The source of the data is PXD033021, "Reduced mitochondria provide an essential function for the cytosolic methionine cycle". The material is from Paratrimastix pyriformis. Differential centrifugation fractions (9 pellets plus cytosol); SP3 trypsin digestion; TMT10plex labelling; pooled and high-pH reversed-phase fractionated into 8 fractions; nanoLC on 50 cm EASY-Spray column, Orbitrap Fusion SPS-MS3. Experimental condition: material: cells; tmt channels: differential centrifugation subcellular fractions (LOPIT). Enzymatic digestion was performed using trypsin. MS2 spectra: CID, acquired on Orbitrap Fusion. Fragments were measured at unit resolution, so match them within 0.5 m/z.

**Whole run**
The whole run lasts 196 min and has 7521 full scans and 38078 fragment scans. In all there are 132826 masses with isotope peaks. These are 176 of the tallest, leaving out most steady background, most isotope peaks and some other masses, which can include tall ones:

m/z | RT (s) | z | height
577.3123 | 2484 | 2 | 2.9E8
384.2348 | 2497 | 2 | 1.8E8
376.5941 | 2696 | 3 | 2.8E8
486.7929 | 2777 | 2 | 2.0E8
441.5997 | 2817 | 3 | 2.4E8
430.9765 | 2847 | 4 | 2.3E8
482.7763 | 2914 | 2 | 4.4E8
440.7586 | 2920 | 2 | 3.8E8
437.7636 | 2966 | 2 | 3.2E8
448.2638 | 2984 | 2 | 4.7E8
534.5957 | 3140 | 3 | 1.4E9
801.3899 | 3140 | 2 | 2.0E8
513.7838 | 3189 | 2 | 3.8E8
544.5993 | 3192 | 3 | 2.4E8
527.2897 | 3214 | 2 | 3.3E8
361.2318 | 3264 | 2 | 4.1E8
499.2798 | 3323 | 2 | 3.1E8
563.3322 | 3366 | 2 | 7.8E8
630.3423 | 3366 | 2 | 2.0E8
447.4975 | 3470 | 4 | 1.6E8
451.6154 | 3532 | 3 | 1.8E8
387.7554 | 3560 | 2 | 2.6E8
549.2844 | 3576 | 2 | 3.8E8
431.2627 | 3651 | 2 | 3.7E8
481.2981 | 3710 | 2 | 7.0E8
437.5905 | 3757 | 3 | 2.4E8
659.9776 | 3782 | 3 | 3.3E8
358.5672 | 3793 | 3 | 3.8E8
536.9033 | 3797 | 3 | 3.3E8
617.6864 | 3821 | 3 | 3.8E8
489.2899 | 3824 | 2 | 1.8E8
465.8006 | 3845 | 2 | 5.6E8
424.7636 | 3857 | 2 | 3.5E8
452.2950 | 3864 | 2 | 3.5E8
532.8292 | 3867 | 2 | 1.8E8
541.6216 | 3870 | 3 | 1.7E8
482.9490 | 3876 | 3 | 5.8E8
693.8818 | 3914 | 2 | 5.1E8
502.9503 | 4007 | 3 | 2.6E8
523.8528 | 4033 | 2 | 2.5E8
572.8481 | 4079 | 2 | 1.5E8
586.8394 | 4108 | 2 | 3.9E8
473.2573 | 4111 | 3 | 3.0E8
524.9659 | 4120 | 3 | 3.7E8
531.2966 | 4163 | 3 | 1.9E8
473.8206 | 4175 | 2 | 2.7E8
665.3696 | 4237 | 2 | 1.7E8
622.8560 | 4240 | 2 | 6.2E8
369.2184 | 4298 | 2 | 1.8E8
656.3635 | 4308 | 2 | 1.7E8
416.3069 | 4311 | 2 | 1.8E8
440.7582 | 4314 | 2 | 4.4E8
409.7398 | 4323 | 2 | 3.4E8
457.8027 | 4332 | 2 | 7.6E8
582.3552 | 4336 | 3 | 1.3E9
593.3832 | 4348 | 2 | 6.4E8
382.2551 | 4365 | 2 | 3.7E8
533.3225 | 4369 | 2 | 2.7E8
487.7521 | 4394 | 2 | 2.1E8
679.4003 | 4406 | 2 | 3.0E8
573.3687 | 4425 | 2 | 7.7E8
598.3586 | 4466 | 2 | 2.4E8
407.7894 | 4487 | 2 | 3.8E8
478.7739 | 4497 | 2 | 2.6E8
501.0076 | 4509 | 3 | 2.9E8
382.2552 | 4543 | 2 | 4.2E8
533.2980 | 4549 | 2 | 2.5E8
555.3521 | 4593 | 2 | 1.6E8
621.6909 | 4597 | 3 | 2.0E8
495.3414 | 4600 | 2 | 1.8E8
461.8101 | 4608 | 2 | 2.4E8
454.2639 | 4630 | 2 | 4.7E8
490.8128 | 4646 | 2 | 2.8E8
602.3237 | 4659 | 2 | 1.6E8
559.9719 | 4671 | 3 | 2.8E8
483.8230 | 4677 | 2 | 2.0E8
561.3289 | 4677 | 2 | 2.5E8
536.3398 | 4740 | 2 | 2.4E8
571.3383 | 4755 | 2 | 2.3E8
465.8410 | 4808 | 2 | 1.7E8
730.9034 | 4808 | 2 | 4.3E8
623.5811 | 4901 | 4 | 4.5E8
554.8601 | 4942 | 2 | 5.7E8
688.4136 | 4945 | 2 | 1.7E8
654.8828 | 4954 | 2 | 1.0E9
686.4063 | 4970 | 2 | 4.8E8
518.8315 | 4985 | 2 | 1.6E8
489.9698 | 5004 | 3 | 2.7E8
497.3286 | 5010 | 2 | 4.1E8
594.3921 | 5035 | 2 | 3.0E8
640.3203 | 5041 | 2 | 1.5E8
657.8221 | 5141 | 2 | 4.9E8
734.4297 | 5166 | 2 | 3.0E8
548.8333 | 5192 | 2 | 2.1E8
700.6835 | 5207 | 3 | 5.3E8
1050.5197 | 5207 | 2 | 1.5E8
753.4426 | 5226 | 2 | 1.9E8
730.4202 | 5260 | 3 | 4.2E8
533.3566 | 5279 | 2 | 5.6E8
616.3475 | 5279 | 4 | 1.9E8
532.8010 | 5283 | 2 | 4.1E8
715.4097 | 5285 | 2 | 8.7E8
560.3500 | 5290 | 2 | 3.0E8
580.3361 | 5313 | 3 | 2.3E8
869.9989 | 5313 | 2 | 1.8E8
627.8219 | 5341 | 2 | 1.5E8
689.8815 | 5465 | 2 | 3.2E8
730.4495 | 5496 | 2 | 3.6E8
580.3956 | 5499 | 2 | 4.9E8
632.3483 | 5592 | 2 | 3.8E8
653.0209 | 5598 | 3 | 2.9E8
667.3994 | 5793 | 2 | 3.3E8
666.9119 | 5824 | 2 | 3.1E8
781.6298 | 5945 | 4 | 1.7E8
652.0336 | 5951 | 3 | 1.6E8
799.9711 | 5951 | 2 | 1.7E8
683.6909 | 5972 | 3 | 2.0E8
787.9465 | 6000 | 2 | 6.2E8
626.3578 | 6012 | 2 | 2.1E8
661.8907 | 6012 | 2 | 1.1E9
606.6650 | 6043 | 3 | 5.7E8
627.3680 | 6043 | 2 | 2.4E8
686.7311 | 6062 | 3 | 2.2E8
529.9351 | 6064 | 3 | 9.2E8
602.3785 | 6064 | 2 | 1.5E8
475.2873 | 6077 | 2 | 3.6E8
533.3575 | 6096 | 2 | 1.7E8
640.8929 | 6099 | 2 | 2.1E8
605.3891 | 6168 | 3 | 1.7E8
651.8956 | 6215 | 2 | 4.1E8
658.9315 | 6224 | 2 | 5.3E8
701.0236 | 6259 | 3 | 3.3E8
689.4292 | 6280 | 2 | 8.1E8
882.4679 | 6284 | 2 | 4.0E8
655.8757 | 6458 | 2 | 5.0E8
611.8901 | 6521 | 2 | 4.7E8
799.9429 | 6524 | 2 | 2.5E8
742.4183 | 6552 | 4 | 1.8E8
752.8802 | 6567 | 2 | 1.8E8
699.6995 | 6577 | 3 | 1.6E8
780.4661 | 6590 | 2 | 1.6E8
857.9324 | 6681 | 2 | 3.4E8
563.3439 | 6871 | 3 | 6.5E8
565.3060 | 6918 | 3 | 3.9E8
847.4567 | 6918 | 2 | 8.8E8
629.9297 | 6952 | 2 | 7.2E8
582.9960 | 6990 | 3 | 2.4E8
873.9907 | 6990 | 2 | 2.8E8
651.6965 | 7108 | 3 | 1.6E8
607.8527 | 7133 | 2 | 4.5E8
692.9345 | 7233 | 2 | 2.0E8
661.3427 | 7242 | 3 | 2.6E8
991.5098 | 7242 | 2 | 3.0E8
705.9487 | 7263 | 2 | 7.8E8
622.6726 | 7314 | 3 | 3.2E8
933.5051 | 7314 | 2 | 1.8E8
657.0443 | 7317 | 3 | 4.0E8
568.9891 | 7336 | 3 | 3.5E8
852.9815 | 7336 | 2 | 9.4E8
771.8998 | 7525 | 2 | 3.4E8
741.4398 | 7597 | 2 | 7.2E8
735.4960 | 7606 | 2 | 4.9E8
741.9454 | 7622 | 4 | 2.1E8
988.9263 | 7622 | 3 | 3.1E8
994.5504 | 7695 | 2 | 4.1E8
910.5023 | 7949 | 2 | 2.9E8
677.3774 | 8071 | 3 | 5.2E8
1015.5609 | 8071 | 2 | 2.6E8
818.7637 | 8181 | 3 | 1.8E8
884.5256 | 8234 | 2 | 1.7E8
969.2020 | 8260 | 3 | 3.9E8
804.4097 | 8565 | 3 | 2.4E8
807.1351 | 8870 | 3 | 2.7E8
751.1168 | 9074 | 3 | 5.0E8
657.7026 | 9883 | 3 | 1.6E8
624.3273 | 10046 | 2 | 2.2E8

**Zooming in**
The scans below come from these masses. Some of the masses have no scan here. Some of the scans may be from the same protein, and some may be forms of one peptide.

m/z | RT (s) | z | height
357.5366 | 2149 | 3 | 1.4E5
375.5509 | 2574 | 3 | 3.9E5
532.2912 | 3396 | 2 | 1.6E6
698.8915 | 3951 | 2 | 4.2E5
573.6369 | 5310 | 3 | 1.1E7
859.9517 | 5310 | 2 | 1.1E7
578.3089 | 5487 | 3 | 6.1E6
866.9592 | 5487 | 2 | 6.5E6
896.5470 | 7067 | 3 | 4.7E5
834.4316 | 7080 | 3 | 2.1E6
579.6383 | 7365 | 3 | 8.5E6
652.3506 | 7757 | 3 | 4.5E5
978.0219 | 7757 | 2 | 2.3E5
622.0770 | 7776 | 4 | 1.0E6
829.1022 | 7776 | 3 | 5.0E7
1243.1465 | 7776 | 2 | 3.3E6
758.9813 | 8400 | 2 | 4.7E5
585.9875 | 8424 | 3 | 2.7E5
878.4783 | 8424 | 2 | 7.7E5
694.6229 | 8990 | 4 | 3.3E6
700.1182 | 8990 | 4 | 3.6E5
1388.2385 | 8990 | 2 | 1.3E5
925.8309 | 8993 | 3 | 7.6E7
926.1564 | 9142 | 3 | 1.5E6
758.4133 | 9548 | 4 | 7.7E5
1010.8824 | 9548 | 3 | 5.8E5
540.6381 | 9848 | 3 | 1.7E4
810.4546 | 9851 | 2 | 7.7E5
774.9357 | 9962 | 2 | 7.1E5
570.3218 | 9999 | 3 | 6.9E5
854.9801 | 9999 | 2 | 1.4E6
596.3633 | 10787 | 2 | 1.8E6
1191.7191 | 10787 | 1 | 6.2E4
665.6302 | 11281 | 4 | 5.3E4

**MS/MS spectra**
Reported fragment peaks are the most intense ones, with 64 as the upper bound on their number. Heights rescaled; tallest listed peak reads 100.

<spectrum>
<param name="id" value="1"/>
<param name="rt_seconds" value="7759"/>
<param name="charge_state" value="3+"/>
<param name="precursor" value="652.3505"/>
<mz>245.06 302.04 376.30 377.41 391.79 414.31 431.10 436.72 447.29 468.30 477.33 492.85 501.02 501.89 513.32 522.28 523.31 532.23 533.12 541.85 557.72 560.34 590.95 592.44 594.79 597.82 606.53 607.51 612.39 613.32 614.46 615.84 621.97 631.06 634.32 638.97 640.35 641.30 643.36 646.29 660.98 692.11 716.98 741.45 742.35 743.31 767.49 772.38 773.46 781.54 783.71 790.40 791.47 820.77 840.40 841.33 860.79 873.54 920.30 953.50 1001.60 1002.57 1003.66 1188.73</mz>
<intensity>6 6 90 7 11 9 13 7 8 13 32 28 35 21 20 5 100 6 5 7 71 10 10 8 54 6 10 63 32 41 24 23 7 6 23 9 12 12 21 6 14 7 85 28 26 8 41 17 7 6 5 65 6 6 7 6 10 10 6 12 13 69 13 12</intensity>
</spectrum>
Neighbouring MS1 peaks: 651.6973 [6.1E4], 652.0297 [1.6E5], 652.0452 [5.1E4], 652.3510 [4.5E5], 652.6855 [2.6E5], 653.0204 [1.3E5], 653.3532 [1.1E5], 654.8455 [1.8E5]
Top candidate: [TMT6plex]-AIVVC[Carbamidomethyl]TEWDEFK[TMT6plex]
Certainty: firm
Not ruled out: n/a
From: UDP-glucose 6-dehydrogenase (PAPYR_8989, A0ABQ8U9G9)
Annotation: y2 (523.31); y1 (376.30); b10^2 (716.98); b7 (1002.57); b11^2 (790.40); b8^2 (594.79); y4 (767.49); b4 (612.39); y5^2 (477.33); b7-H2O^2 (492.85); y3-H2O (634.32); b9-H2O^2 (643.36); b3 (513.32); b5 (772.38); b7 iso1 (1003.66); y5 (953.50); b8 (1188.73); b6 (873.54); b2 (414.31); y7^2 (592.44); b5 iso1 (773.46); y6^2 (541.85); y1 iso1 (377.41); b11-H2O^2 (781.54)

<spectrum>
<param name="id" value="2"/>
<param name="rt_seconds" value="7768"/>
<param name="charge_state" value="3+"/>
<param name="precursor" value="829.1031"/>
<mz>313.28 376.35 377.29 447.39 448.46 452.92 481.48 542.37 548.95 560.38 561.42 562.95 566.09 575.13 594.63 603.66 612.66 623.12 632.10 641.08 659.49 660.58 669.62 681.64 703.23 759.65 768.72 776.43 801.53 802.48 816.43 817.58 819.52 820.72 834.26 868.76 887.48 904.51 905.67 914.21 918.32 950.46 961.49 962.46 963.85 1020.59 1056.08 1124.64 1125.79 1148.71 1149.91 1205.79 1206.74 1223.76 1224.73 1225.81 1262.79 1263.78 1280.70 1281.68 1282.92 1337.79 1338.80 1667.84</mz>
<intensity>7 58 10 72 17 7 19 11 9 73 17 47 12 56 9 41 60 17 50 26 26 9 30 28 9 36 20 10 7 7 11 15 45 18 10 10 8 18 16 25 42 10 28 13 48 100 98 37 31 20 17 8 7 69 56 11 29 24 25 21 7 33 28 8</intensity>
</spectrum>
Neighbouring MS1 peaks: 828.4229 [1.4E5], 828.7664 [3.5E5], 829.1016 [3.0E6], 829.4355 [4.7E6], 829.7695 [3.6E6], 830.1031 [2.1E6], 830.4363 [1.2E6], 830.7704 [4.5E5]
Top candidate: [TMT6plex]-IC[Carbamidomethyl]C[Carbamidomethyl]LGAGYVGGPTMC[Carbamidomethyl]VIAK[TMT6plex]
Certainty: firm
Not ruled out: n/a
From: UDP-glucose 6-dehydrogenase (PAPYR_8989, A0ABQ8U9G9)
Annotation: y3 (560.38); y2 (447.39); b9 (1223.76); b9^2 (612.66); y1 (376.35); y8^2 (575.13); b9 iso1 (1224.73); y10^2 (632.10); b16^2 (963.85); b8^2 (562.95); y5 (819.52); y9^2 (603.66); b8 (1124.64); b13-H2O^2 (759.65); b11 (1337.79); b8 iso1 (1125.79); b11^2 (669.62); y10 (1262.79); b7 (961.49); b11 iso1 (1338.80); y11^2 (681.64); b10^2 (641.08); y4 (659.49); b15^2 (914.21); b10 (1280.70); y10 iso1 (1263.78); b10 iso1 (1281.68); b13^2 (768.72); y8 (1148.71); b7^2 (481.48); b6 (904.51); y8 iso1 (1149.91); y10-H2O^2 (623.12); y2 iso1 (448.46); y3 iso1 (561.42); b7 iso1 (962.46); y3-H2O (542.37); y6 (950.46); b4 (776.43); y1 iso1 (377.29); b14^2 (834.26); y4 iso1 (660.58); y9-H2O^2 (594.63); y9 (1205.79); b6^2 (452.92); y5-H2O (801.53); y9 iso1 (1206.74)

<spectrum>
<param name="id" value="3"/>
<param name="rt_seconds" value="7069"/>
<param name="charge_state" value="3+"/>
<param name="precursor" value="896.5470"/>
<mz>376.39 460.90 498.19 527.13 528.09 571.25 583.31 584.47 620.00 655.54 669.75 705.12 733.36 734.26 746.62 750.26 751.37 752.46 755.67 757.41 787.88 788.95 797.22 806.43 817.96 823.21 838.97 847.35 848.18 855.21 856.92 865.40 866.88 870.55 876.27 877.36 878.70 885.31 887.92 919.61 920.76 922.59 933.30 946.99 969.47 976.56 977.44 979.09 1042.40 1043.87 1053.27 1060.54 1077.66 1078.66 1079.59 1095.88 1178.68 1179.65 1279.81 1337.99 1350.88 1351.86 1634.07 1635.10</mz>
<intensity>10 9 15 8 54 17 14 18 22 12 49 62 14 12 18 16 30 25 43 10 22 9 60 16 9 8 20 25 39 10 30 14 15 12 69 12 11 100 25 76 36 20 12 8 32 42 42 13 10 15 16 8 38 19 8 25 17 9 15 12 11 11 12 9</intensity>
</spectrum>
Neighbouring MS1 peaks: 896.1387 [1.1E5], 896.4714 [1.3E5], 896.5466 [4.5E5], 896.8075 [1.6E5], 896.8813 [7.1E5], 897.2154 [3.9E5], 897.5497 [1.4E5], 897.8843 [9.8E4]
Top candidate: [TMT6plex]-LAK[TMT6plex]PADLAVATTTGPAPAPVLVR
Certainty: firm
Not ruled out: n/a
From: Uncharacterized protein (PAPYR_2312, A0ABQ8UQ33)
Annotation: b14^2 (885.31); y9 (919.61); b14-H2O^2 (876.27); b10^2 (705.12); b12-H2O^2 (797.22); b6^2 (528.09); b9^2 (669.75); b11^2 (755.67); y10 (976.56); y11 (1077.66); y9 iso1 (920.76); b16^2 (969.47); b13^2 (856.92); y7 (751.37); b8^2 (620.00); b5-NH3 (922.59); y11 iso1 (1078.66); b7^2 (584.47); b11-H2O^2 (746.62); y12 (1178.68); b12^2 (806.43); b18^2 (1053.27); y13 (1279.81); y5 (583.31); y17 (1634.07); b9 (1337.99); y14 (1350.88); y14 iso1 (1351.86); y7^2 (376.39); y12 iso1 (1179.65); y17 iso1 (1635.10); y17^2 (817.96)

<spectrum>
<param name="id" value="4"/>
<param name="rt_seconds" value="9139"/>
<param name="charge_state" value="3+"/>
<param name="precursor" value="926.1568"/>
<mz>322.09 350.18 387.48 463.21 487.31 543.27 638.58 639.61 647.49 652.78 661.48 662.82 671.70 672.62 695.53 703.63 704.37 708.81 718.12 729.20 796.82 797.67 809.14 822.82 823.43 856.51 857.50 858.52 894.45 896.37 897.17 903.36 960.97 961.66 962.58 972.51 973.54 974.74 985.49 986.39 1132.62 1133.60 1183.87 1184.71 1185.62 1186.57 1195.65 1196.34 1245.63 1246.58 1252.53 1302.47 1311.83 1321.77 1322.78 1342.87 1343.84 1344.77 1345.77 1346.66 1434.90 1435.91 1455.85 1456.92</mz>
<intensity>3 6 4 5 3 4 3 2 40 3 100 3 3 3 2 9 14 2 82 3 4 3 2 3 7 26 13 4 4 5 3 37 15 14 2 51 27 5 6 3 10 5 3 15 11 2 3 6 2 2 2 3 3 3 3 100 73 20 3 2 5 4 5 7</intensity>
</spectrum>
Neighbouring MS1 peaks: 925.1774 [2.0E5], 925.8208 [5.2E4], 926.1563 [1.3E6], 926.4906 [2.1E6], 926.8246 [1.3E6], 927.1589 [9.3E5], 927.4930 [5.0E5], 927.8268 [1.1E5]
Top candidate: [TMT6plex]-IAQ[Deamidated]WQDPDHLPIFEPGLSDLVR
Certainty: good
Not ruled out: [TMT6plex]-IAQWQ[Deamidated]DPDHLPIFEPGLSDLVR, speculative
From: UDP-glucose 6-dehydrogenase (PAPYR_8989, A0ABQ8U9G9)
Annotation (top candidate): y12 (1342.87); b9^2 (661.48); b10^2 (718.12); y12 iso1 (1343.84); b6 (972.51); y16^2 (903.36); b6 iso1 (973.54); y8 (856.51); b8 (1184.71); b14^2 or y17^2 (960.97); b8 iso1 (1185.62); y10 (1132.62); y9 (985.49); y13 (1455.85); y10 iso1 (1133.60); b3 (543.27); b9 (1321.77); b19^2 (1195.65); y9 iso1 (986.39); b9 iso1 (1322.78); y11 (1245.63); y11 iso1 (1246.58)

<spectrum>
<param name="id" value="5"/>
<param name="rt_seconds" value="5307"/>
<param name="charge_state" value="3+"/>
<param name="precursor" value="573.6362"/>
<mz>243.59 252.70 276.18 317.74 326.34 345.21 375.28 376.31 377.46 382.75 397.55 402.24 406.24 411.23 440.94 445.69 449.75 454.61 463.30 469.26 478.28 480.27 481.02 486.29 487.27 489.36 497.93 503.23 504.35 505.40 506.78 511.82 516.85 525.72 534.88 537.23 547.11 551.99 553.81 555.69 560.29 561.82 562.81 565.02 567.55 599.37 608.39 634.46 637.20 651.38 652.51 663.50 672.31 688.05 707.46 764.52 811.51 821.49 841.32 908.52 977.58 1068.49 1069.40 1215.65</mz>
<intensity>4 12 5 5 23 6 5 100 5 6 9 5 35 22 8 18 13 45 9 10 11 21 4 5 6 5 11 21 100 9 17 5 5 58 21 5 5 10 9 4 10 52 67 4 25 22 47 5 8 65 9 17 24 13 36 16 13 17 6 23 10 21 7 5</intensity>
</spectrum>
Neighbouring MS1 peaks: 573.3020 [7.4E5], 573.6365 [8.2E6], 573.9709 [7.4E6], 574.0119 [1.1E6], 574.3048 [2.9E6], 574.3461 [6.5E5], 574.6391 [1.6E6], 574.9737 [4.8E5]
Top candidate: [TMT6plex]-SSVGFGGSC[Carbamidomethyl]FQK[TMT6plex]
Certainty: firm
Not ruled out: n/a
From: UDP-glucose 6-dehydrogenase (PAPYR_8989, A0ABQ8U9G9)
Annotation: y2 (504.35); y1 (376.31); y3 (651.38); b9-H2O^2 (525.72); b10^2 (608.39); b8^2 (454.61); b5 (707.46); y4^2 (406.24); b11^2 (672.31); b8 (908.52); y3^2 (326.34); b10-H2O^2 (599.37); b7^2 (411.23); b3 (503.23); b9 (1068.49); b9^2 (534.88); b8-H2O^2 (445.69); b11-H2O^2 (663.50); y7^2 (506.78); b7 (821.49); b6 (764.52); y5^2 (449.75); y4 (811.51); y7-H2O^2 (497.93); y6^2 (478.28); y6-H2O^2 (469.26); b4 (560.29); y2 iso1 (505.40); y3 iso1 (652.51); b9 iso1 (1069.40); b6^2 (382.75); y2-NH3 (487.27); y3-NH3 (634.46); b7-H2O^2 (402.24); y1 iso1 (377.46); b10 (1215.65)

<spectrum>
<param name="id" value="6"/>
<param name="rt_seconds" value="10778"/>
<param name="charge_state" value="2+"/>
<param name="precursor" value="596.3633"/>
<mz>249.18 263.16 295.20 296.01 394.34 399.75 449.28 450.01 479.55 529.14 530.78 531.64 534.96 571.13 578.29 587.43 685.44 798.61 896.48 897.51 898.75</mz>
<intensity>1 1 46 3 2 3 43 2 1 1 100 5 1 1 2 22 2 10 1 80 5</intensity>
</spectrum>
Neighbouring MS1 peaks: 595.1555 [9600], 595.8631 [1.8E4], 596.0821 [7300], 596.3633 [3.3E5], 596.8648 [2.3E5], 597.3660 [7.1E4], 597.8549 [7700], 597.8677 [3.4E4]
Top candidate: [TMT6plex]-DILNLVYL
Certainty: firm
Not ruled out: n/a
From: UDP-glucose 6-dehydrogenase (PAPYR_8989, A0ABQ8U9G9)
Annotation: b6 (897.51); y2 (295.20); parent-H2O^2 (587.43); b5 (798.61); b4 (685.44); y3 (394.34)

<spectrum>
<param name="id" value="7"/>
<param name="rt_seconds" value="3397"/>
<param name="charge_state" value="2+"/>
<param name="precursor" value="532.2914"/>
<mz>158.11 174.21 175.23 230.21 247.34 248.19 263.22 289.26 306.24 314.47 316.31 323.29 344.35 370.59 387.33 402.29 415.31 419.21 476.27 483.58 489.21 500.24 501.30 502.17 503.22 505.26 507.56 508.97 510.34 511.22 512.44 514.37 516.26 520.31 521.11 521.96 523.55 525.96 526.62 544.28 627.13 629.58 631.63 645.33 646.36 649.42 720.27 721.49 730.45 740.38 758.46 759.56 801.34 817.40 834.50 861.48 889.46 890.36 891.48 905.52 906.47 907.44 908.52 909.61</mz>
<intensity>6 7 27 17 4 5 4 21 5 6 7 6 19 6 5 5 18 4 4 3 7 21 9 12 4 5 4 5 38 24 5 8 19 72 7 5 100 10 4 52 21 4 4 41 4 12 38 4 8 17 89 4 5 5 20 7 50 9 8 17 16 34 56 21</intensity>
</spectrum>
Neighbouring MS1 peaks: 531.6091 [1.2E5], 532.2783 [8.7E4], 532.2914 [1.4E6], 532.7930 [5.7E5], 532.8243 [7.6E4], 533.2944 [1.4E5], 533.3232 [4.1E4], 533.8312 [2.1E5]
Top candidate: [TMT6plex]-NAETLMR
Certainty: firm
Not ruled out: n/a
From: UDP-glucose 6-dehydrogenase (PAPYR_8989, A0ABQ8U9G9)
Annotation: parent-H2O^2 (523.55); b5 (758.46); y4 (520.31); b3 (544.28); b6 (889.46); b4 (645.33); y6 (720.27); y1 (175.23); y2-NH3 (289.26); b1 (344.35); a3 (516.26); b2 (415.31); b5-H2O (740.38); y5 (649.42); b6 iso1 (890.36); a5 (730.45); a6 (861.48); y1-NH3 (158.11); y3-NH3 (402.29); y2 (306.24); a2 (387.33); y3 (419.21); b4 iso1 (646.36); b5 iso1 (759.56)

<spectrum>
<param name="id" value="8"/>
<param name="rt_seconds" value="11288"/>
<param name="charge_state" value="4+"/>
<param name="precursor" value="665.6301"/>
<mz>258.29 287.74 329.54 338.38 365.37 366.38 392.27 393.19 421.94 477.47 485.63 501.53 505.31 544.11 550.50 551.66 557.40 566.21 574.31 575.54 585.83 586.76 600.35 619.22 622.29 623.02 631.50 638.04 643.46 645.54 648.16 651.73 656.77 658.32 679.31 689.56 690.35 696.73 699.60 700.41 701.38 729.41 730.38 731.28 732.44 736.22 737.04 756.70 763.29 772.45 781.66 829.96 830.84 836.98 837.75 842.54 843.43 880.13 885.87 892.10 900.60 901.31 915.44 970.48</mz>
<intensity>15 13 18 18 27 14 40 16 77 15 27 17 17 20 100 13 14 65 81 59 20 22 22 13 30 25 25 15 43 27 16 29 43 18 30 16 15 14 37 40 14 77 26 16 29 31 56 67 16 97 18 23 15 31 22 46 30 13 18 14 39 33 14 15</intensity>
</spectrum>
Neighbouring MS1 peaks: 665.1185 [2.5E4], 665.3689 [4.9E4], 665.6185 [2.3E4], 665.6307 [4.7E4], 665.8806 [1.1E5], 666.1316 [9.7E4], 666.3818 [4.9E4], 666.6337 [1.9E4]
Top candidate: [TMT6plex]-DLEAAIQEADIIFVAVGTPTK[TMT6plex]
Certainty: firm
Not ruled out: n/a
From: a variant or close relative of UDP-glucose 6-dehydrogenase (PAPYR_8989, A0ABQ8U9G9)
Annotation: y3 (574.31); b5 (729.41); b12^2 (756.70); b6 (842.54); b10^2 (643.46); b6 iso1 (843.43); y5 (732.44); b5 iso1 (730.38); y10^2 (631.50); b13^2 (829.96); y4^2 (338.38); b4 (658.32); y8^2 (501.53); y2 (477.47); b7 (970.48); y3-NH3 (557.40)

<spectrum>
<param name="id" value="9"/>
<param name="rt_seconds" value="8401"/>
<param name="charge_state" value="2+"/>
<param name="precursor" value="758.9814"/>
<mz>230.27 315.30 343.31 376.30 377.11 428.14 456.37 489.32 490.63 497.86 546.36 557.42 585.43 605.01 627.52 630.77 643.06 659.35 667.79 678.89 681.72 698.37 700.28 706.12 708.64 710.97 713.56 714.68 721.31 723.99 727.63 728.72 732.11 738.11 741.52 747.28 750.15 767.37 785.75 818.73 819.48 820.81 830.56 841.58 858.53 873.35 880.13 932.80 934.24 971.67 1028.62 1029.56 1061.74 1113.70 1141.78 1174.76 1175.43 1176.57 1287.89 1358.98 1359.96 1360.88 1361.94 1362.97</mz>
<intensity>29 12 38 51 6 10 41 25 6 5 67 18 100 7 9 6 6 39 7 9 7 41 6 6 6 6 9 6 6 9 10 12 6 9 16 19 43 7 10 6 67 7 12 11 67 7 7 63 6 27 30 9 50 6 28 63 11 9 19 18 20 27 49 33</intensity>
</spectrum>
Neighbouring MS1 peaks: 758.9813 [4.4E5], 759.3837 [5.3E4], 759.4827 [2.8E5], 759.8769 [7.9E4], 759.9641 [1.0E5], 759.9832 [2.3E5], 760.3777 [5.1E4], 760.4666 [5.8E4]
Top candidate: [TMT6plex]-LLEIC[Carbamidomethyl]LGLK[TMT6plex]
Certainty: firm
Not ruled out: n/a
From: peptidylprolyl isomerase (PAPYR_11920, A0ABQ8U2W1)
Annotation: b3 (585.43); b5 (858.53); y5 (819.48); y3 (546.36); y6 (932.80); y8 (1174.76); y1 (376.30); y7 (1061.74); parent-H2O^2 (750.15); b2 (456.37); b4 (698.37); y4 (659.35); b1 (343.31); b7 (1028.62); b8 (1141.78); b6 (971.67); y2 (489.32); a3 (557.42); a1 (315.30); a5 (830.56); b7 iso1 (1029.56); y1 iso1 (377.11); a8 (1113.70)

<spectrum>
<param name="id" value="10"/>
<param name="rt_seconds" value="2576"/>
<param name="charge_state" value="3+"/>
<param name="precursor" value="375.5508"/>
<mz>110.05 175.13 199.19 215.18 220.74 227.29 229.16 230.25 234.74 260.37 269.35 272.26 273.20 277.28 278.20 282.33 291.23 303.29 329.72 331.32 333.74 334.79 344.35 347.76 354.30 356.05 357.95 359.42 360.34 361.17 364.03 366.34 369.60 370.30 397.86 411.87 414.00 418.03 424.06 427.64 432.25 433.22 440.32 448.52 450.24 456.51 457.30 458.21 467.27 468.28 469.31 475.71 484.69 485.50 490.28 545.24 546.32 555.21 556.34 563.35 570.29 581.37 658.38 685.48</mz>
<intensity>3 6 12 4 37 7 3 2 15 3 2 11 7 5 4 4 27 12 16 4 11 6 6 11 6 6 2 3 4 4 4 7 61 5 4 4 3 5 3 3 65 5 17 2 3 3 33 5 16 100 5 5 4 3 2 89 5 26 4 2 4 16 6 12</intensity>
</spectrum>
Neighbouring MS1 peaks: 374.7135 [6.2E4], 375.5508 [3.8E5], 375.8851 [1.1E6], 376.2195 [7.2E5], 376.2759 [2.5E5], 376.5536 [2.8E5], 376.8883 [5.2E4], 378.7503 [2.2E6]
Top candidate: [TMT6plex]-NLLDHQR
Certainty: tentative
Not ruled out: [TMT6plex]-NILDHQR, tentative
From: UDP-glucose 6-dehydrogenase (PAPYR_8989, A0ABQ8U9G9)
Annotation (top candidate): parent-H2O^3 (369.60); y3^2 (220.74); b2 (457.30); y4 (555.21); y3 (440.32); b4 (685.48); y2 (303.29); y1 (175.13); b1 (344.35); b2 iso1 (458.21); y4 iso1 (556.34); imm(H) (110.05)

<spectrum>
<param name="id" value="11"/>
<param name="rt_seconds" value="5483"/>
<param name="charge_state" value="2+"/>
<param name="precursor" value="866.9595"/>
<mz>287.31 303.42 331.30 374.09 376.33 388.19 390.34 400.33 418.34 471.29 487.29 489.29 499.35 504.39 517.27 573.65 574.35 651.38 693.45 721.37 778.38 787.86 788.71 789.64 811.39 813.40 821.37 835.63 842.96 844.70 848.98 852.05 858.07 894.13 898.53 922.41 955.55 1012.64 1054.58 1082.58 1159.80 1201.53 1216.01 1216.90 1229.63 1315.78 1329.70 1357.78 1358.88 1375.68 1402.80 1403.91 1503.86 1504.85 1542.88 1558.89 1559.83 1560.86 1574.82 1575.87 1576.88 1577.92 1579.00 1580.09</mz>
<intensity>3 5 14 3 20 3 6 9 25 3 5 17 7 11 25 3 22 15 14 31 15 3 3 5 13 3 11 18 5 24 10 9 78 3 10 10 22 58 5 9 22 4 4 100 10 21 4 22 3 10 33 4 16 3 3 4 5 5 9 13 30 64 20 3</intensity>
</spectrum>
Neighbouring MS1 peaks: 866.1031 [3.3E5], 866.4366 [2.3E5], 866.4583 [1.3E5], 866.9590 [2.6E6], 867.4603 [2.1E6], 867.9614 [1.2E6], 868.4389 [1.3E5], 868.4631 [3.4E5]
Top candidate: [TMT6plex]-TSVGFGGSC[Carbamidomethyl]FQK[TMT6plex]
Certainty: firm
Not ruled out: n/a
From: a variant or close relative of UDP-glucose 6-dehydrogenase (PAPYR_8989, A0ABQ8U9G9)
Annotation: y9 (1216.90); parent-H2O^2 (858.07); y7 (1012.64); y11 (1402.80); b5 (721.37); b2 (418.34); b3 (517.27); y8 (1159.80); b4 (574.35); y6 (955.55); b11 (1357.78); y10 (1315.78); y1 (376.33); b7 (835.63); a3 (489.29); y3 (651.38); b6 (778.38); b1 (331.30); a5 (693.45); y4 (811.39); y2 (504.39); y5 (898.53); b8 (922.41); b10 (1229.63); b9 (1082.58); b2-H2O (400.33); b3-H2O (499.35); a2 (390.34); y2-NH3 (487.29); a9 (1054.58); a1 (303.42); y11 iso1 (1403.91); a11 (1329.70); b11 iso1 (1358.88)

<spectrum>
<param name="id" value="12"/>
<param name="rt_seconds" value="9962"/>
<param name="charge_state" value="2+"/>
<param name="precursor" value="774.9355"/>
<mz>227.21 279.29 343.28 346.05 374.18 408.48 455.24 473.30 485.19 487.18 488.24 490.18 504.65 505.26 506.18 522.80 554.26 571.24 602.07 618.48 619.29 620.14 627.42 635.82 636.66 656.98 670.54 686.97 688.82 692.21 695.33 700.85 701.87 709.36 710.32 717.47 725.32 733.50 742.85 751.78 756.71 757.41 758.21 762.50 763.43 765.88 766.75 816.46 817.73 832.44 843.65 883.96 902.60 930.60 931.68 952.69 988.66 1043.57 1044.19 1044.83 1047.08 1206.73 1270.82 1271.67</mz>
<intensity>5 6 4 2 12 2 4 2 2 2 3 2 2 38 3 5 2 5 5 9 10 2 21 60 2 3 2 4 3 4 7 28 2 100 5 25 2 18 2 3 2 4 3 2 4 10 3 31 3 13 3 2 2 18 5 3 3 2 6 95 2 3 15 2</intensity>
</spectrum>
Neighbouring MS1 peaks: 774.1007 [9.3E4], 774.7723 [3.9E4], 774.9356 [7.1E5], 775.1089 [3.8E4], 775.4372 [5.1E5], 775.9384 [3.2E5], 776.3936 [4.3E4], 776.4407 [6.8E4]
Top candidate: [TMT6plex]-LFQVVNNPEFL
Certainty: firm
Not ruled out: n/a
From: UDP-glucose 6-dehydrogenase (PAPYR_8989, A0ABQ8U9G9)
Annotation: b7 (1044.83); y4 (505.26); b5 (816.46); b4 (717.47); y6 (733.50); b6 (930.60); b9 (1270.82); y7 (832.44); parent-H2O^2 (765.88); y5 (619.29); b3 (618.48); y2 (279.29); b1 (343.28); y4 iso1 (506.18); y10 (1206.73); y5 iso1 (620.14); b9 iso1 (1271.67)

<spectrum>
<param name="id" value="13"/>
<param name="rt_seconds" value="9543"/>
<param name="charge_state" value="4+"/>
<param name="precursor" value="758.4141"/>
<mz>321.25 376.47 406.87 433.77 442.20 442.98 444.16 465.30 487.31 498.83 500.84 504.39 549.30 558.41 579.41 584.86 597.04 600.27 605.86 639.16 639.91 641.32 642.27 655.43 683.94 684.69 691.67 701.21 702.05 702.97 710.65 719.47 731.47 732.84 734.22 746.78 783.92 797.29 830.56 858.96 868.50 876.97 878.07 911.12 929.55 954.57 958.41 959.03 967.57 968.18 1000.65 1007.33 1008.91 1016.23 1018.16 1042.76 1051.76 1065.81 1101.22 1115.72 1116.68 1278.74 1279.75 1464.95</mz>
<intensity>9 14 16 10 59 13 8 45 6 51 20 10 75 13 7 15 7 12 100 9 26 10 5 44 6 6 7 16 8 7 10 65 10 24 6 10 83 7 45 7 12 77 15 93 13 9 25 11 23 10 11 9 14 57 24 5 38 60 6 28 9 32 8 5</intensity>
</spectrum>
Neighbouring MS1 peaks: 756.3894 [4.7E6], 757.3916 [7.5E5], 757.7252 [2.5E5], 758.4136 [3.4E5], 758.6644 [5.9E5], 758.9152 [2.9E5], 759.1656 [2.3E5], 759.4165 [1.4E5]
Top candidate: [TMT6plex]-SLGLTEVADYWEQVITINQHQK[TMT6plex]
Certainty: firm
Not ruled out: n/a
From: UDP-glucose 6-dehydrogenase (PAPYR_8989, A0ABQ8U9G9)
Annotation: y8^2 (605.86); b14^2 (911.12); y11^2 (783.92); y12^2 (876.97); y7^2 (549.30); y10^2 (719.47); b17-H2O^2 (1065.81); y5^2 (442.20); y14^2 (1016.23); y6^2 (498.83); b6 (830.56); y9^2 (655.43); y15^2 (1051.76); b10 (1278.74); b9 (1115.72); y13^2 or b15-H2O^2 (958.41); b11^2 (732.84); b16^2 (1018.16); b15^2 (967.57); y1 (376.47); b9^2 (558.41); b7 (929.55); b4 (600.27); b8 (1000.65); y2 (504.39); y3 (641.32); y3^2 (321.25); y14-H2O^2 (1007.33); b9 iso1 (1116.68); b10 iso1 (1279.75); b12^2 (797.29); y16^2 (1101.22); b11 (1464.95); y15-H2O^2 (1042.76)

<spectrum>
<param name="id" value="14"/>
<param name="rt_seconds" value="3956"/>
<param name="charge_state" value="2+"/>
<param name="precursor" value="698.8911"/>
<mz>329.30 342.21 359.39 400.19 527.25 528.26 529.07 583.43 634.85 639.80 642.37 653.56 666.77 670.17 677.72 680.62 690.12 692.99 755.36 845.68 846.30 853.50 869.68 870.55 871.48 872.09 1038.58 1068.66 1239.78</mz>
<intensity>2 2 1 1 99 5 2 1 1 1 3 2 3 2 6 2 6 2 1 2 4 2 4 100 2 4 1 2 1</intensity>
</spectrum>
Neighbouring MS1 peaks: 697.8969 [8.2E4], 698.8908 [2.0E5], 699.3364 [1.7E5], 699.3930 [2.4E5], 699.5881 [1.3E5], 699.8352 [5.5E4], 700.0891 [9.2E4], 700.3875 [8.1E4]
Top candidate: [TMT6plex]-VAQNLDPAPSR
Certainty: firm
Not ruled out: n/a
From: Adenylate kinase (PAPYR_5176, A0ABQ8UI46)
Annotation: b6 (870.55); y5 (527.25); parent-H2O^2 (690.12); y8 (869.68); y10 (1068.66); b6 iso1 (871.48); b1 (329.30)

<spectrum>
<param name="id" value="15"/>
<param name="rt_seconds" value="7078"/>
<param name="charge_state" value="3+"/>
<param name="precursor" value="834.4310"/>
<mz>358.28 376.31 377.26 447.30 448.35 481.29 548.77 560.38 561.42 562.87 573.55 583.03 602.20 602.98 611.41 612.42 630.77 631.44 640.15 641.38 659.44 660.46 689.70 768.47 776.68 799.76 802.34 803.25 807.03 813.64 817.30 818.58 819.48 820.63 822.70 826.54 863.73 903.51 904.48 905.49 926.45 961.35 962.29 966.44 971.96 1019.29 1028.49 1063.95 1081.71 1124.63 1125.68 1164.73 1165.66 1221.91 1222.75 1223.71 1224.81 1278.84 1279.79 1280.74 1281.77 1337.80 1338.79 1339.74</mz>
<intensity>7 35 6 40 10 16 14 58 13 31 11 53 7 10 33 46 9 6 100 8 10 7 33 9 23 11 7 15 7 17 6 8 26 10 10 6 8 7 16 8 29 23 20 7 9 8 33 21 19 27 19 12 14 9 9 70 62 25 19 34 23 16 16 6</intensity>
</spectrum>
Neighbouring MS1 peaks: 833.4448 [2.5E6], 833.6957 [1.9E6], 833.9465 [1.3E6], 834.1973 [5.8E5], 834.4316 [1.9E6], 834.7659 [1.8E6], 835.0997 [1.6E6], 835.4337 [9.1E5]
Relative to scan 2, the neutral mass is about 15.98 Da heavier. The peaks in common include scan 2's b10, b11, b13^2, y1, y2, y3, y4 and y5. Moved by the same mass, divided by the ion's charge: that scan's y6 to 966.44, y8 to 1164.73, y8^2 to 583.03, y9 to 1221.91, y9^2 to 611.41.
Top candidate: [TMT6plex]-IC[Carbamidomethyl]C[Carbamidomethyl]LGAGYVGGPTM[Oxidation]C[Carbamidomethyl]VIAK[TMT6plex]
Certainty: firm
Not ruled out: n/a
From: UDP-glucose 6-dehydrogenase (PAPYR_8989, A0ABQ8U9G9)
Annotation: y10^2 (640.15); b9 (1223.71); b9 iso1 (1224.81); y3 (560.38); y8^2 (583.03); b9^2 (612.42); y2 (447.30); y1 (376.31); b10 (1280.74); y11^2 (689.70); y9^2 (611.41); b8^2 (562.87); b8 (1124.63); y5 (819.48); y10 (1278.84); b10 iso1 (1281.77); b7 (961.35); b18^2 (1063.95); y10 iso1 (1279.79); b8 iso1 (1125.68); b6 (904.48); b11 (1337.80); b11 iso1 (1338.79); y3 iso1 (561.42); y8 (1164.73); y13^2 (799.76); y4 (659.44); y5 iso1 (820.63); y2 iso1 (448.35); b13^2 (768.47); y9 (1221.91); y15^2 (863.73); b6 iso1 (905.49); b17-H2O^2 (1019.29); y6 (966.44); y1-H2O (358.28); y1 iso1 (377.26)

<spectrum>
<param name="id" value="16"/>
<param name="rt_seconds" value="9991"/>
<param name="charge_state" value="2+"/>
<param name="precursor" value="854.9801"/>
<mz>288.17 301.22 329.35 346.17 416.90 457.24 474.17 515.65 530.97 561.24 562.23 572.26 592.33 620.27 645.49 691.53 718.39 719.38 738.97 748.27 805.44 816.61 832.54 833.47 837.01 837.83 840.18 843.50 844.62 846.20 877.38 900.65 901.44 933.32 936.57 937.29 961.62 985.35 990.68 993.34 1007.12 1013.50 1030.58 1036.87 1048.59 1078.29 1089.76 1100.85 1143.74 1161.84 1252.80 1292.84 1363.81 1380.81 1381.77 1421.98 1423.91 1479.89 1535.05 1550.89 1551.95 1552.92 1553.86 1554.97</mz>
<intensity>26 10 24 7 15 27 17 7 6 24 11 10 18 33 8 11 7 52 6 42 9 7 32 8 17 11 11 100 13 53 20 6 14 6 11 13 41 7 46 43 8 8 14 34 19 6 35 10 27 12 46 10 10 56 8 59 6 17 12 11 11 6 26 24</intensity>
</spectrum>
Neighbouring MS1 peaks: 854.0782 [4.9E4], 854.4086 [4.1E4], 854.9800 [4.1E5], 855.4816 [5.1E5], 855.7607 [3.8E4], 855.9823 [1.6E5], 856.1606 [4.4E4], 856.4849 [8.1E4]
Top candidate: [TMT6plex]-VQYVIESLMEIR
Certainty: firm
Not ruled out: n/a
From: Palmitoyltransferase (PAPYR_4194, A0ABQ8UQ12)
Annotation: b10 (1421.98); y11 (1380.81); parent-H2O^2 (846.20); b4 (719.38); y8 (990.68); y10 (1252.80); y6 (748.27); b6 (961.62); y9 (1089.76); b3 (620.27); b5 (832.54); b2 (457.24); b8-H2O (1143.74); y2 (288.17); b1 (329.35); y7 (877.38); b7 (1048.59); a3 (592.33); b7-H2O (1030.58); b8 (1161.84); b11 (1535.05); a4 (691.53); a1 (301.22); b9 (1292.84); y11-NH3 (1363.81); y11 iso1 (1381.77); b5 iso1 (833.47)

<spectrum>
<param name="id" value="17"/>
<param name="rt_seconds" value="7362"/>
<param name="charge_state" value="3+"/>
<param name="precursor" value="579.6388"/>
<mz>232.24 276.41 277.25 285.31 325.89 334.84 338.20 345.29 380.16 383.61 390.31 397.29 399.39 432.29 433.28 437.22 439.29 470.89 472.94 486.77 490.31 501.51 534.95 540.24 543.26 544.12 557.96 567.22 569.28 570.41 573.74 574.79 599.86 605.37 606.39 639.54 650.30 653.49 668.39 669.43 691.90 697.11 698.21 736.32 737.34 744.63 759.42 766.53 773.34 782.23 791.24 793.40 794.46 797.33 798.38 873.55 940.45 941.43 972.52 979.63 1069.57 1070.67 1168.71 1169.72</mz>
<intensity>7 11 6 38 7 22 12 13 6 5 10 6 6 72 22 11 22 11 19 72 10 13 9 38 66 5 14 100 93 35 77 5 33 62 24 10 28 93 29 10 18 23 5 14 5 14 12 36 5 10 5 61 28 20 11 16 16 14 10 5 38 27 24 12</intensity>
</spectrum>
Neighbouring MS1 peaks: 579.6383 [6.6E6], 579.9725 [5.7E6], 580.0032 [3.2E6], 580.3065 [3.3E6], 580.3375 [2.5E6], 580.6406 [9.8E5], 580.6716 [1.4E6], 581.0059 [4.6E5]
Top candidate: [TMT6plex]-LFDMGFEVHSLGR
Certainty: firm
Not ruled out: n/a
From: a variant or close relative of UDP-glucose 6-dehydrogenase (PAPYR_8989, A0ABQ8U9G9)
Annotation: y10^2 (567.22); b9^2 (653.49); y5 (569.28); parent-H2O^3 (573.74); y4 (432.29); b3 (605.37); b5 (793.40); y5^2 (285.31); b7 (1069.57); y5 iso1 (570.41); y6 (668.39); b5 iso1 (794.46); b7 iso1 (1070.67); b8 (1168.71); b3 iso1 (606.39); b10^2 (697.11); y6^2 or y9^3 (334.84); y4 iso1 (433.28); y7 (797.33); y8^2 (472.94); b6 (940.45); y10-H2O^2 (557.96); b11-H2O^2 (744.63); b4 (736.32); y3 (345.29); y9^2 (501.51); b8 iso1 (1169.72); y7 iso1 (798.38); b6^2 (470.89); y6 iso1 (669.43); b12^2 (782.23); b2 (490.31); y6-H2O^2 (325.89); y2 (232.24); y7^2 (399.39); b5^2 (397.29); b4 iso1 (737.34)

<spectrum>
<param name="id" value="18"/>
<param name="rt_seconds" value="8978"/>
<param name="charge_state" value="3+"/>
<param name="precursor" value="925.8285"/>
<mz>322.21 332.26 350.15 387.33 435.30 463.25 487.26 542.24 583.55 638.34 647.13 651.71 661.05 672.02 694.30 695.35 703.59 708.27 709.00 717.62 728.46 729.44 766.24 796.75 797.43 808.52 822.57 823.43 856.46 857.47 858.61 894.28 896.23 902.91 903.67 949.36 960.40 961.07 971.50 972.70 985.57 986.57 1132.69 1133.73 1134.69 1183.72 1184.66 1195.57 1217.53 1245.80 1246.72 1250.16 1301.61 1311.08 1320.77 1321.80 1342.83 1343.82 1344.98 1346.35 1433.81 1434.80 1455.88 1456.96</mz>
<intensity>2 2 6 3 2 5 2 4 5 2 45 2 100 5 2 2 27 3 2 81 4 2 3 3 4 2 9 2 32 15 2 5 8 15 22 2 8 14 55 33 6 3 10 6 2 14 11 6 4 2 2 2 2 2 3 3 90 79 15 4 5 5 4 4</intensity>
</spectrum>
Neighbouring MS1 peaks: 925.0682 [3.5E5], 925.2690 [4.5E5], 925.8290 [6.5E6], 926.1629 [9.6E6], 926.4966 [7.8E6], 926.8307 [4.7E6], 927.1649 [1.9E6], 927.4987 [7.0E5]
Relative to scan 4, this peptide measures about 0.98 Da lighter. Shared peaks include scan 4's b9^2, b10^2, y9, y10, y11, y12, y13 and y16^2.
Top candidate: [TMT6plex]-IAQWQDPDHLPIFEPGLSDLVR
Certainty: firm
Not ruled out: n/a
From: UDP-glucose 6-dehydrogenase (PAPYR_8989, A0ABQ8U9G9)
Annotation: b9^2 (661.05); y12 (1342.83); b10^2 (717.62); y12 iso1 (1343.82); b6 (971.50); b6 iso1 (972.70); y8 or b5 (856.46); y16^2 (902.91); b8 (1183.72); b8 iso1 (1184.66); y10 (1132.69); b12^2 (822.57); b13^2 (896.23); y9 (985.57); y10 iso1 (1133.73); b10 (1433.81); b10 iso1 (1434.80); y12^2 (672.02); y13 iso1 (1456.96); b3 (542.24); y13 (1455.88); b9 (1320.77); b11^2 (766.24); y3 (387.33); y9 iso1 (986.57); b9 iso1 (1321.80); y11 (1245.80); y11 iso1 (1246.72)

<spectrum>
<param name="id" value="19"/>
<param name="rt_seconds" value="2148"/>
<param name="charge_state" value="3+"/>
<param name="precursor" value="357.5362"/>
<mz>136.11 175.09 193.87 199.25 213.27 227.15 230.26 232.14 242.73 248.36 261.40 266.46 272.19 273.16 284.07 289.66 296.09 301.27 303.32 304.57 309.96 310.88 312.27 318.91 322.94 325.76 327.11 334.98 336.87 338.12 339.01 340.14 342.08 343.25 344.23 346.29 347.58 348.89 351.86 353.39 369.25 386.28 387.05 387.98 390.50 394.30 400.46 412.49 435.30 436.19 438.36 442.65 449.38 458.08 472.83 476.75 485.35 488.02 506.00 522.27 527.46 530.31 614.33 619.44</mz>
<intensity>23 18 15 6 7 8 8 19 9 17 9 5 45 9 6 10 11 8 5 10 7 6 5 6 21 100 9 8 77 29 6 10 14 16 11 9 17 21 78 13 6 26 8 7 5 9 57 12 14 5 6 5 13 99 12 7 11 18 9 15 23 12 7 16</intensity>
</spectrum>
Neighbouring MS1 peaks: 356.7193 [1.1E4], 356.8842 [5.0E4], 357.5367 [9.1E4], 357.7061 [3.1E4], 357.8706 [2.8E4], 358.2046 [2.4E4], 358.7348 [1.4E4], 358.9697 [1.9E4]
Top candidate: no peptide assigned

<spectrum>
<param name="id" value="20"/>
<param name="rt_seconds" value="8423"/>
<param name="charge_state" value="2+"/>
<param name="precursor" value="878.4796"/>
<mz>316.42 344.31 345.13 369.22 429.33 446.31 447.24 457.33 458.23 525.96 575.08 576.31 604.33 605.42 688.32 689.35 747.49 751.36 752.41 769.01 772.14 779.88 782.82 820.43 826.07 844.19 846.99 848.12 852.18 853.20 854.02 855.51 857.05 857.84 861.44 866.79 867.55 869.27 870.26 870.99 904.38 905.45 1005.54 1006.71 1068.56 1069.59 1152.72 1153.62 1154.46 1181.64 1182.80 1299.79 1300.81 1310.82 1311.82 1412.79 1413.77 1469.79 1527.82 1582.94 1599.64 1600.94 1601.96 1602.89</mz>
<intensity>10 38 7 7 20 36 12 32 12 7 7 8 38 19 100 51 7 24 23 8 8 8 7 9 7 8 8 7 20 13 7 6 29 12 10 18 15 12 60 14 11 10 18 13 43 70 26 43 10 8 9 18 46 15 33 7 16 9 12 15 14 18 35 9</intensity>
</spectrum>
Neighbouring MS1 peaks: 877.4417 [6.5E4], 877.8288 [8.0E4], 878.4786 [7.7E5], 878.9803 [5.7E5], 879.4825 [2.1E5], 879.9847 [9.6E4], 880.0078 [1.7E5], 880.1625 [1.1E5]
Top candidate: [TMT6plex]-NLFFTTDLESAIR
Certainty: firm
Not ruled out: n/a
From: UDP-glucose 6-dehydrogenase (PAPYR_8989, A0ABQ8U9G9)
Annotation: y6 (688.32); y6 iso1 (689.35); b7 (1068.56); b3 (604.33); b1 (344.31); y4 (446.31); b2 (457.33); y10 (1152.72); b4 (751.36); a2 (429.33); b3 iso1 (605.42); y11 (1299.79); y9 (1005.54); b9 (1310.82); y9 iso1 (1006.71); y4 iso1 (447.24); b2 iso1 (458.23); parent-H2O^2 (869.27); y8 (904.38); a1 (316.42); a3 (576.31); b8 (1181.64); y12 (1412.79)

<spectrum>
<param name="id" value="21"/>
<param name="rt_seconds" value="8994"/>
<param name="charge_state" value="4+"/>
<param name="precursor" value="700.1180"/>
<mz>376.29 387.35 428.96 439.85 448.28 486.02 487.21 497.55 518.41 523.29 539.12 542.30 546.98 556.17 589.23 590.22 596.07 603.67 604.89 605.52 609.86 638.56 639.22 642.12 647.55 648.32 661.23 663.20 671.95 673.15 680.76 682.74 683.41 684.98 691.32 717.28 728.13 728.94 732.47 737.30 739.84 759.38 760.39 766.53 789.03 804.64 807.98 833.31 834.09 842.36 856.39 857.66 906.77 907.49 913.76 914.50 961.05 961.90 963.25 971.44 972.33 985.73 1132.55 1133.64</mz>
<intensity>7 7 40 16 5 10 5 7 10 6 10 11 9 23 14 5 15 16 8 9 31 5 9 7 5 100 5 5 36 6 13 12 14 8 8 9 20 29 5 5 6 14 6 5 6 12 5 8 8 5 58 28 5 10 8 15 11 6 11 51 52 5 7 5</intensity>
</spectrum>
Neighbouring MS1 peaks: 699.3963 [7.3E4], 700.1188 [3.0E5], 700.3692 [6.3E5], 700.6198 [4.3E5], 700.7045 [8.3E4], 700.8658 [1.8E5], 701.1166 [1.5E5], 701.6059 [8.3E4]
Top candidate: none found

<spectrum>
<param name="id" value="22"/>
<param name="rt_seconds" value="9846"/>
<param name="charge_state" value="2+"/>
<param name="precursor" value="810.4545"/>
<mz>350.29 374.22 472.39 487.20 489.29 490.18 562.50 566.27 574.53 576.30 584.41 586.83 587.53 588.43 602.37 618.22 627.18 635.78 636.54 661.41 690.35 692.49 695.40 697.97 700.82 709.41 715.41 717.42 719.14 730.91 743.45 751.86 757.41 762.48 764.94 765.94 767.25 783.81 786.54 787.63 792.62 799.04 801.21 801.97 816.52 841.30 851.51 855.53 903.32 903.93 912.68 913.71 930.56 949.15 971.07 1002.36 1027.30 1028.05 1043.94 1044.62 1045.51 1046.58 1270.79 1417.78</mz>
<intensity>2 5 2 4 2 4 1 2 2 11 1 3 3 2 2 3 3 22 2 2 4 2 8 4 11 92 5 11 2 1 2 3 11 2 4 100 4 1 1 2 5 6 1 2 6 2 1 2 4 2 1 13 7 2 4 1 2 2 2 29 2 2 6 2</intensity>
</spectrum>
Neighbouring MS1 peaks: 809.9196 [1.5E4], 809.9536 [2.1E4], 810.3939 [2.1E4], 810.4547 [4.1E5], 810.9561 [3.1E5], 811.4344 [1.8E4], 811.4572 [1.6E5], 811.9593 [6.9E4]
Relative to scan 12, the neutral mass is about 71.04 Da heavier. Recurring here: scan 12's b4, b5, b6, b7 and b9. Shifted by that mass: that scan's y4 to 576.30 (y5 here), y5 to 690.35 (y6 here), y7 to 903.32 (y8 here).
Top candidate: [TMT6plex]-LFQVVNNPEFLA
Certainty: firm
Not ruled out: n/a
From: UDP-glucose 6-dehydrogenase (PAPYR_8989, A0ABQ8U9G9)
Annotation: b7 (1044.62); y5 (576.30); b4 (717.42); b6 (930.56); b9 (1270.79); b5 (816.52); y6 (690.35); b2 (490.18); y8 (903.32); b7 iso1 (1045.51); b10 (1417.78)

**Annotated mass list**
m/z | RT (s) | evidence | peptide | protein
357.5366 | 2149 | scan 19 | unknown | -
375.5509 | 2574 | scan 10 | [TMT6plex]-NLLDHQR (I or L uncertain) | UDP-glucose 6-dehydrogenase (A0ABQ8U9G9)
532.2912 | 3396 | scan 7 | [TMT6plex]-NAETLMR | UDP-glucose 6-dehydrogenase (A0ABQ8U9G9)
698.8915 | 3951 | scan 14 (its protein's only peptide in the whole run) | [TMT6plex]-VAQNLDPAPSR | Adenylate kinase (A0ABQ8UI46) (rests on one peptide)
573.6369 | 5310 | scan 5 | [TMT6plex]-SSVGFGGSC[Carbamidomethyl]FQK[TMT6plex] | UDP-glucose 6-dehydrogenase (A0ABQ8U9G9)
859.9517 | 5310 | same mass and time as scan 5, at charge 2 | [TMT6plex]-SSVGFGGSC[Carbamidomethyl]FQK[TMT6plex] | UDP-glucose 6-dehydrogenase (A0ABQ8U9G9)
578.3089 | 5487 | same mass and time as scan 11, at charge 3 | [TMT6plex]-TSVGFGGSC[Carbamidomethyl]FQK[TMT6plex] | a variant or close relative of UDP-glucose 6-dehydrogenase (A0ABQ8U9G9)
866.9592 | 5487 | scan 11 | [TMT6plex]-TSVGFGGSC[Carbamidomethyl]FQK[TMT6plex] | a variant or close relative of UDP-glucose 6-dehydrogenase (A0ABQ8U9G9)
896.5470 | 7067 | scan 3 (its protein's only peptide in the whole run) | [TMT6plex]-LAK[TMT6plex]PADLAVATTTGPAPAPVLVR | Uncharacterized protein (A0ABQ8UQ33) (rests on one peptide)
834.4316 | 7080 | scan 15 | [TMT6plex]-IC[Carbamidomethyl]C[Carbamidomethyl]LGAGYVGGPTM[Oxidation]C[Carbamidomethyl]VIAK[TMT6plex] | UDP-glucose 6-dehydrogenase (A0ABQ8U9G9)
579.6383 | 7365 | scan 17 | [TMT6plex]-LFDMGFEVHSLGR | a variant or close relative of UDP-glucose 6-dehydrogenase (A0ABQ8U9G9)
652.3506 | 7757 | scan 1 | [TMT6plex]-AIVVC[Carbamidomethyl]TEWDEFK[TMT6plex] | UDP-glucose 6-dehydrogenase (A0ABQ8U9G9)
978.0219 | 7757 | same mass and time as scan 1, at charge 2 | [TMT6plex]-AIVVC[Carbamidomethyl]TEWDEFK[TMT6plex] | UDP-glucose 6-dehydrogenase (A0ABQ8U9G9)
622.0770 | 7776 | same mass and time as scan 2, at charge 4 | [TMT6plex]-IC[Carbamidomethyl]C[Carbamidomethyl]LGAGYVGGPTMC[Carbamidomethyl]VIAK[TMT6plex] | UDP-glucose 6-dehydrogenase (A0ABQ8U9G9)
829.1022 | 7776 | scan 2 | [TMT6plex]-IC[Carbamidomethyl]C[Carbamidomethyl]LGAGYVGGPTMC[Carbamidomethyl]VIAK[TMT6plex] | UDP-glucose 6-dehydrogenase (A0ABQ8U9G9)
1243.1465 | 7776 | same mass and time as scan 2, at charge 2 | [TMT6plex]-IC[Carbamidomethyl]C[Carbamidomethyl]LGAGYVGGPTMC[Carbamidomethyl]VIAK[TMT6plex] | UDP-glucose 6-dehydrogenase (A0ABQ8U9G9)
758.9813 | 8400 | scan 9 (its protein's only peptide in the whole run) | [TMT6plex]-LLEIC[Carbamidomethyl]LGLK[TMT6plex] | peptidylprolyl isomerase (A0ABQ8U2W1) (rests on one peptide)
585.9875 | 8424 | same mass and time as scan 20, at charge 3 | [TMT6plex]-NLFFTTDLESAIR | UDP-glucose 6-dehydrogenase (A0ABQ8U9G9)
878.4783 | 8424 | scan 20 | [TMT6plex]-NLFFTTDLESAIR | UDP-glucose 6-dehydrogenase (A0ABQ8U9G9)
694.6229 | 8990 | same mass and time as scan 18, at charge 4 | [TMT6plex]-IAQWQDPDHLPIFEPGLSDLVR | UDP-glucose 6-dehydrogenase (A0ABQ8U9G9)
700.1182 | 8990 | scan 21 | unknown | -
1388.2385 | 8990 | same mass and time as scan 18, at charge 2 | [TMT6plex]-IAQWQDPDHLPIFEPGLSDLVR | UDP-glucose 6-dehydrogenase (A0ABQ8U9G9)
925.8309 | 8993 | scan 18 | [TMT6plex]-IAQWQDPDHLPIFEPGLSDLVR | UDP-glucose 6-dehydrogenase (A0ABQ8U9G9)
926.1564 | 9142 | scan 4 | [TMT6plex]-IAQ[Deamidated]WQDPDHLPIFEPGLSDLVR (site uncertain) | UDP-glucose 6-dehydrogenase (A0ABQ8U9G9)
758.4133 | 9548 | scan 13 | [TMT6plex]-SLGLTEVADYWEQVITINQHQK[TMT6plex] | UDP-glucose 6-dehydrogenase (A0ABQ8U9G9)
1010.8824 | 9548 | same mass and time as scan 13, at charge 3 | [TMT6plex]-SLGLTEVADYWEQVITINQHQK[TMT6plex] | UDP-glucose 6-dehydrogenase (A0ABQ8U9G9)
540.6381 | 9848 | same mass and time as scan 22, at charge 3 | [TMT6plex]-LFQVVNNPEFLA | UDP-glucose 6-dehydrogenase (A0ABQ8U9G9)
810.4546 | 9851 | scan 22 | [TMT6plex]-LFQVVNNPEFLA | UDP-glucose 6-dehydrogenase (A0ABQ8U9G9)
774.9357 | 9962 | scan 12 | [TMT6plex]-LFQVVNNPEFL | UDP-glucose 6-dehydrogenase (A0ABQ8U9G9)
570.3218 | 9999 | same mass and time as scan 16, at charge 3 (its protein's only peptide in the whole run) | [TMT6plex]-VQYVIESLMEIR | Palmitoyltransferase (A0ABQ8UQ12) (rests on one peptide)
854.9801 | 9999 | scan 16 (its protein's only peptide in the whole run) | [TMT6plex]-VQYVIESLMEIR | Palmitoyltransferase (A0ABQ8UQ12) (rests on one peptide)
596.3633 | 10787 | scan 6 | [TMT6plex]-DILNLVYL | UDP-glucose 6-dehydrogenase (A0ABQ8U9G9)
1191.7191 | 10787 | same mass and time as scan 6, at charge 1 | [TMT6plex]-DILNLVYL | UDP-glucose 6-dehydrogenase (A0ABQ8U9G9)
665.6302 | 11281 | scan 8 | [TMT6plex]-DLEAAIQEADIIFVAVGTPTK[TMT6plex] | a variant or close relative of UDP-glucose 6-dehydrogenase (A0ABQ8U9G9)

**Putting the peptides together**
- Scans 1, 2, 4, 5, 6, 7, 8, 10, 11, 12, 13, 15, 17, 18, 20 and 22: 14 peptides of UDP-glucose 6-dehydrogenase (PAPYR_8989, A0ABQ8U9G9) or of its close relatives.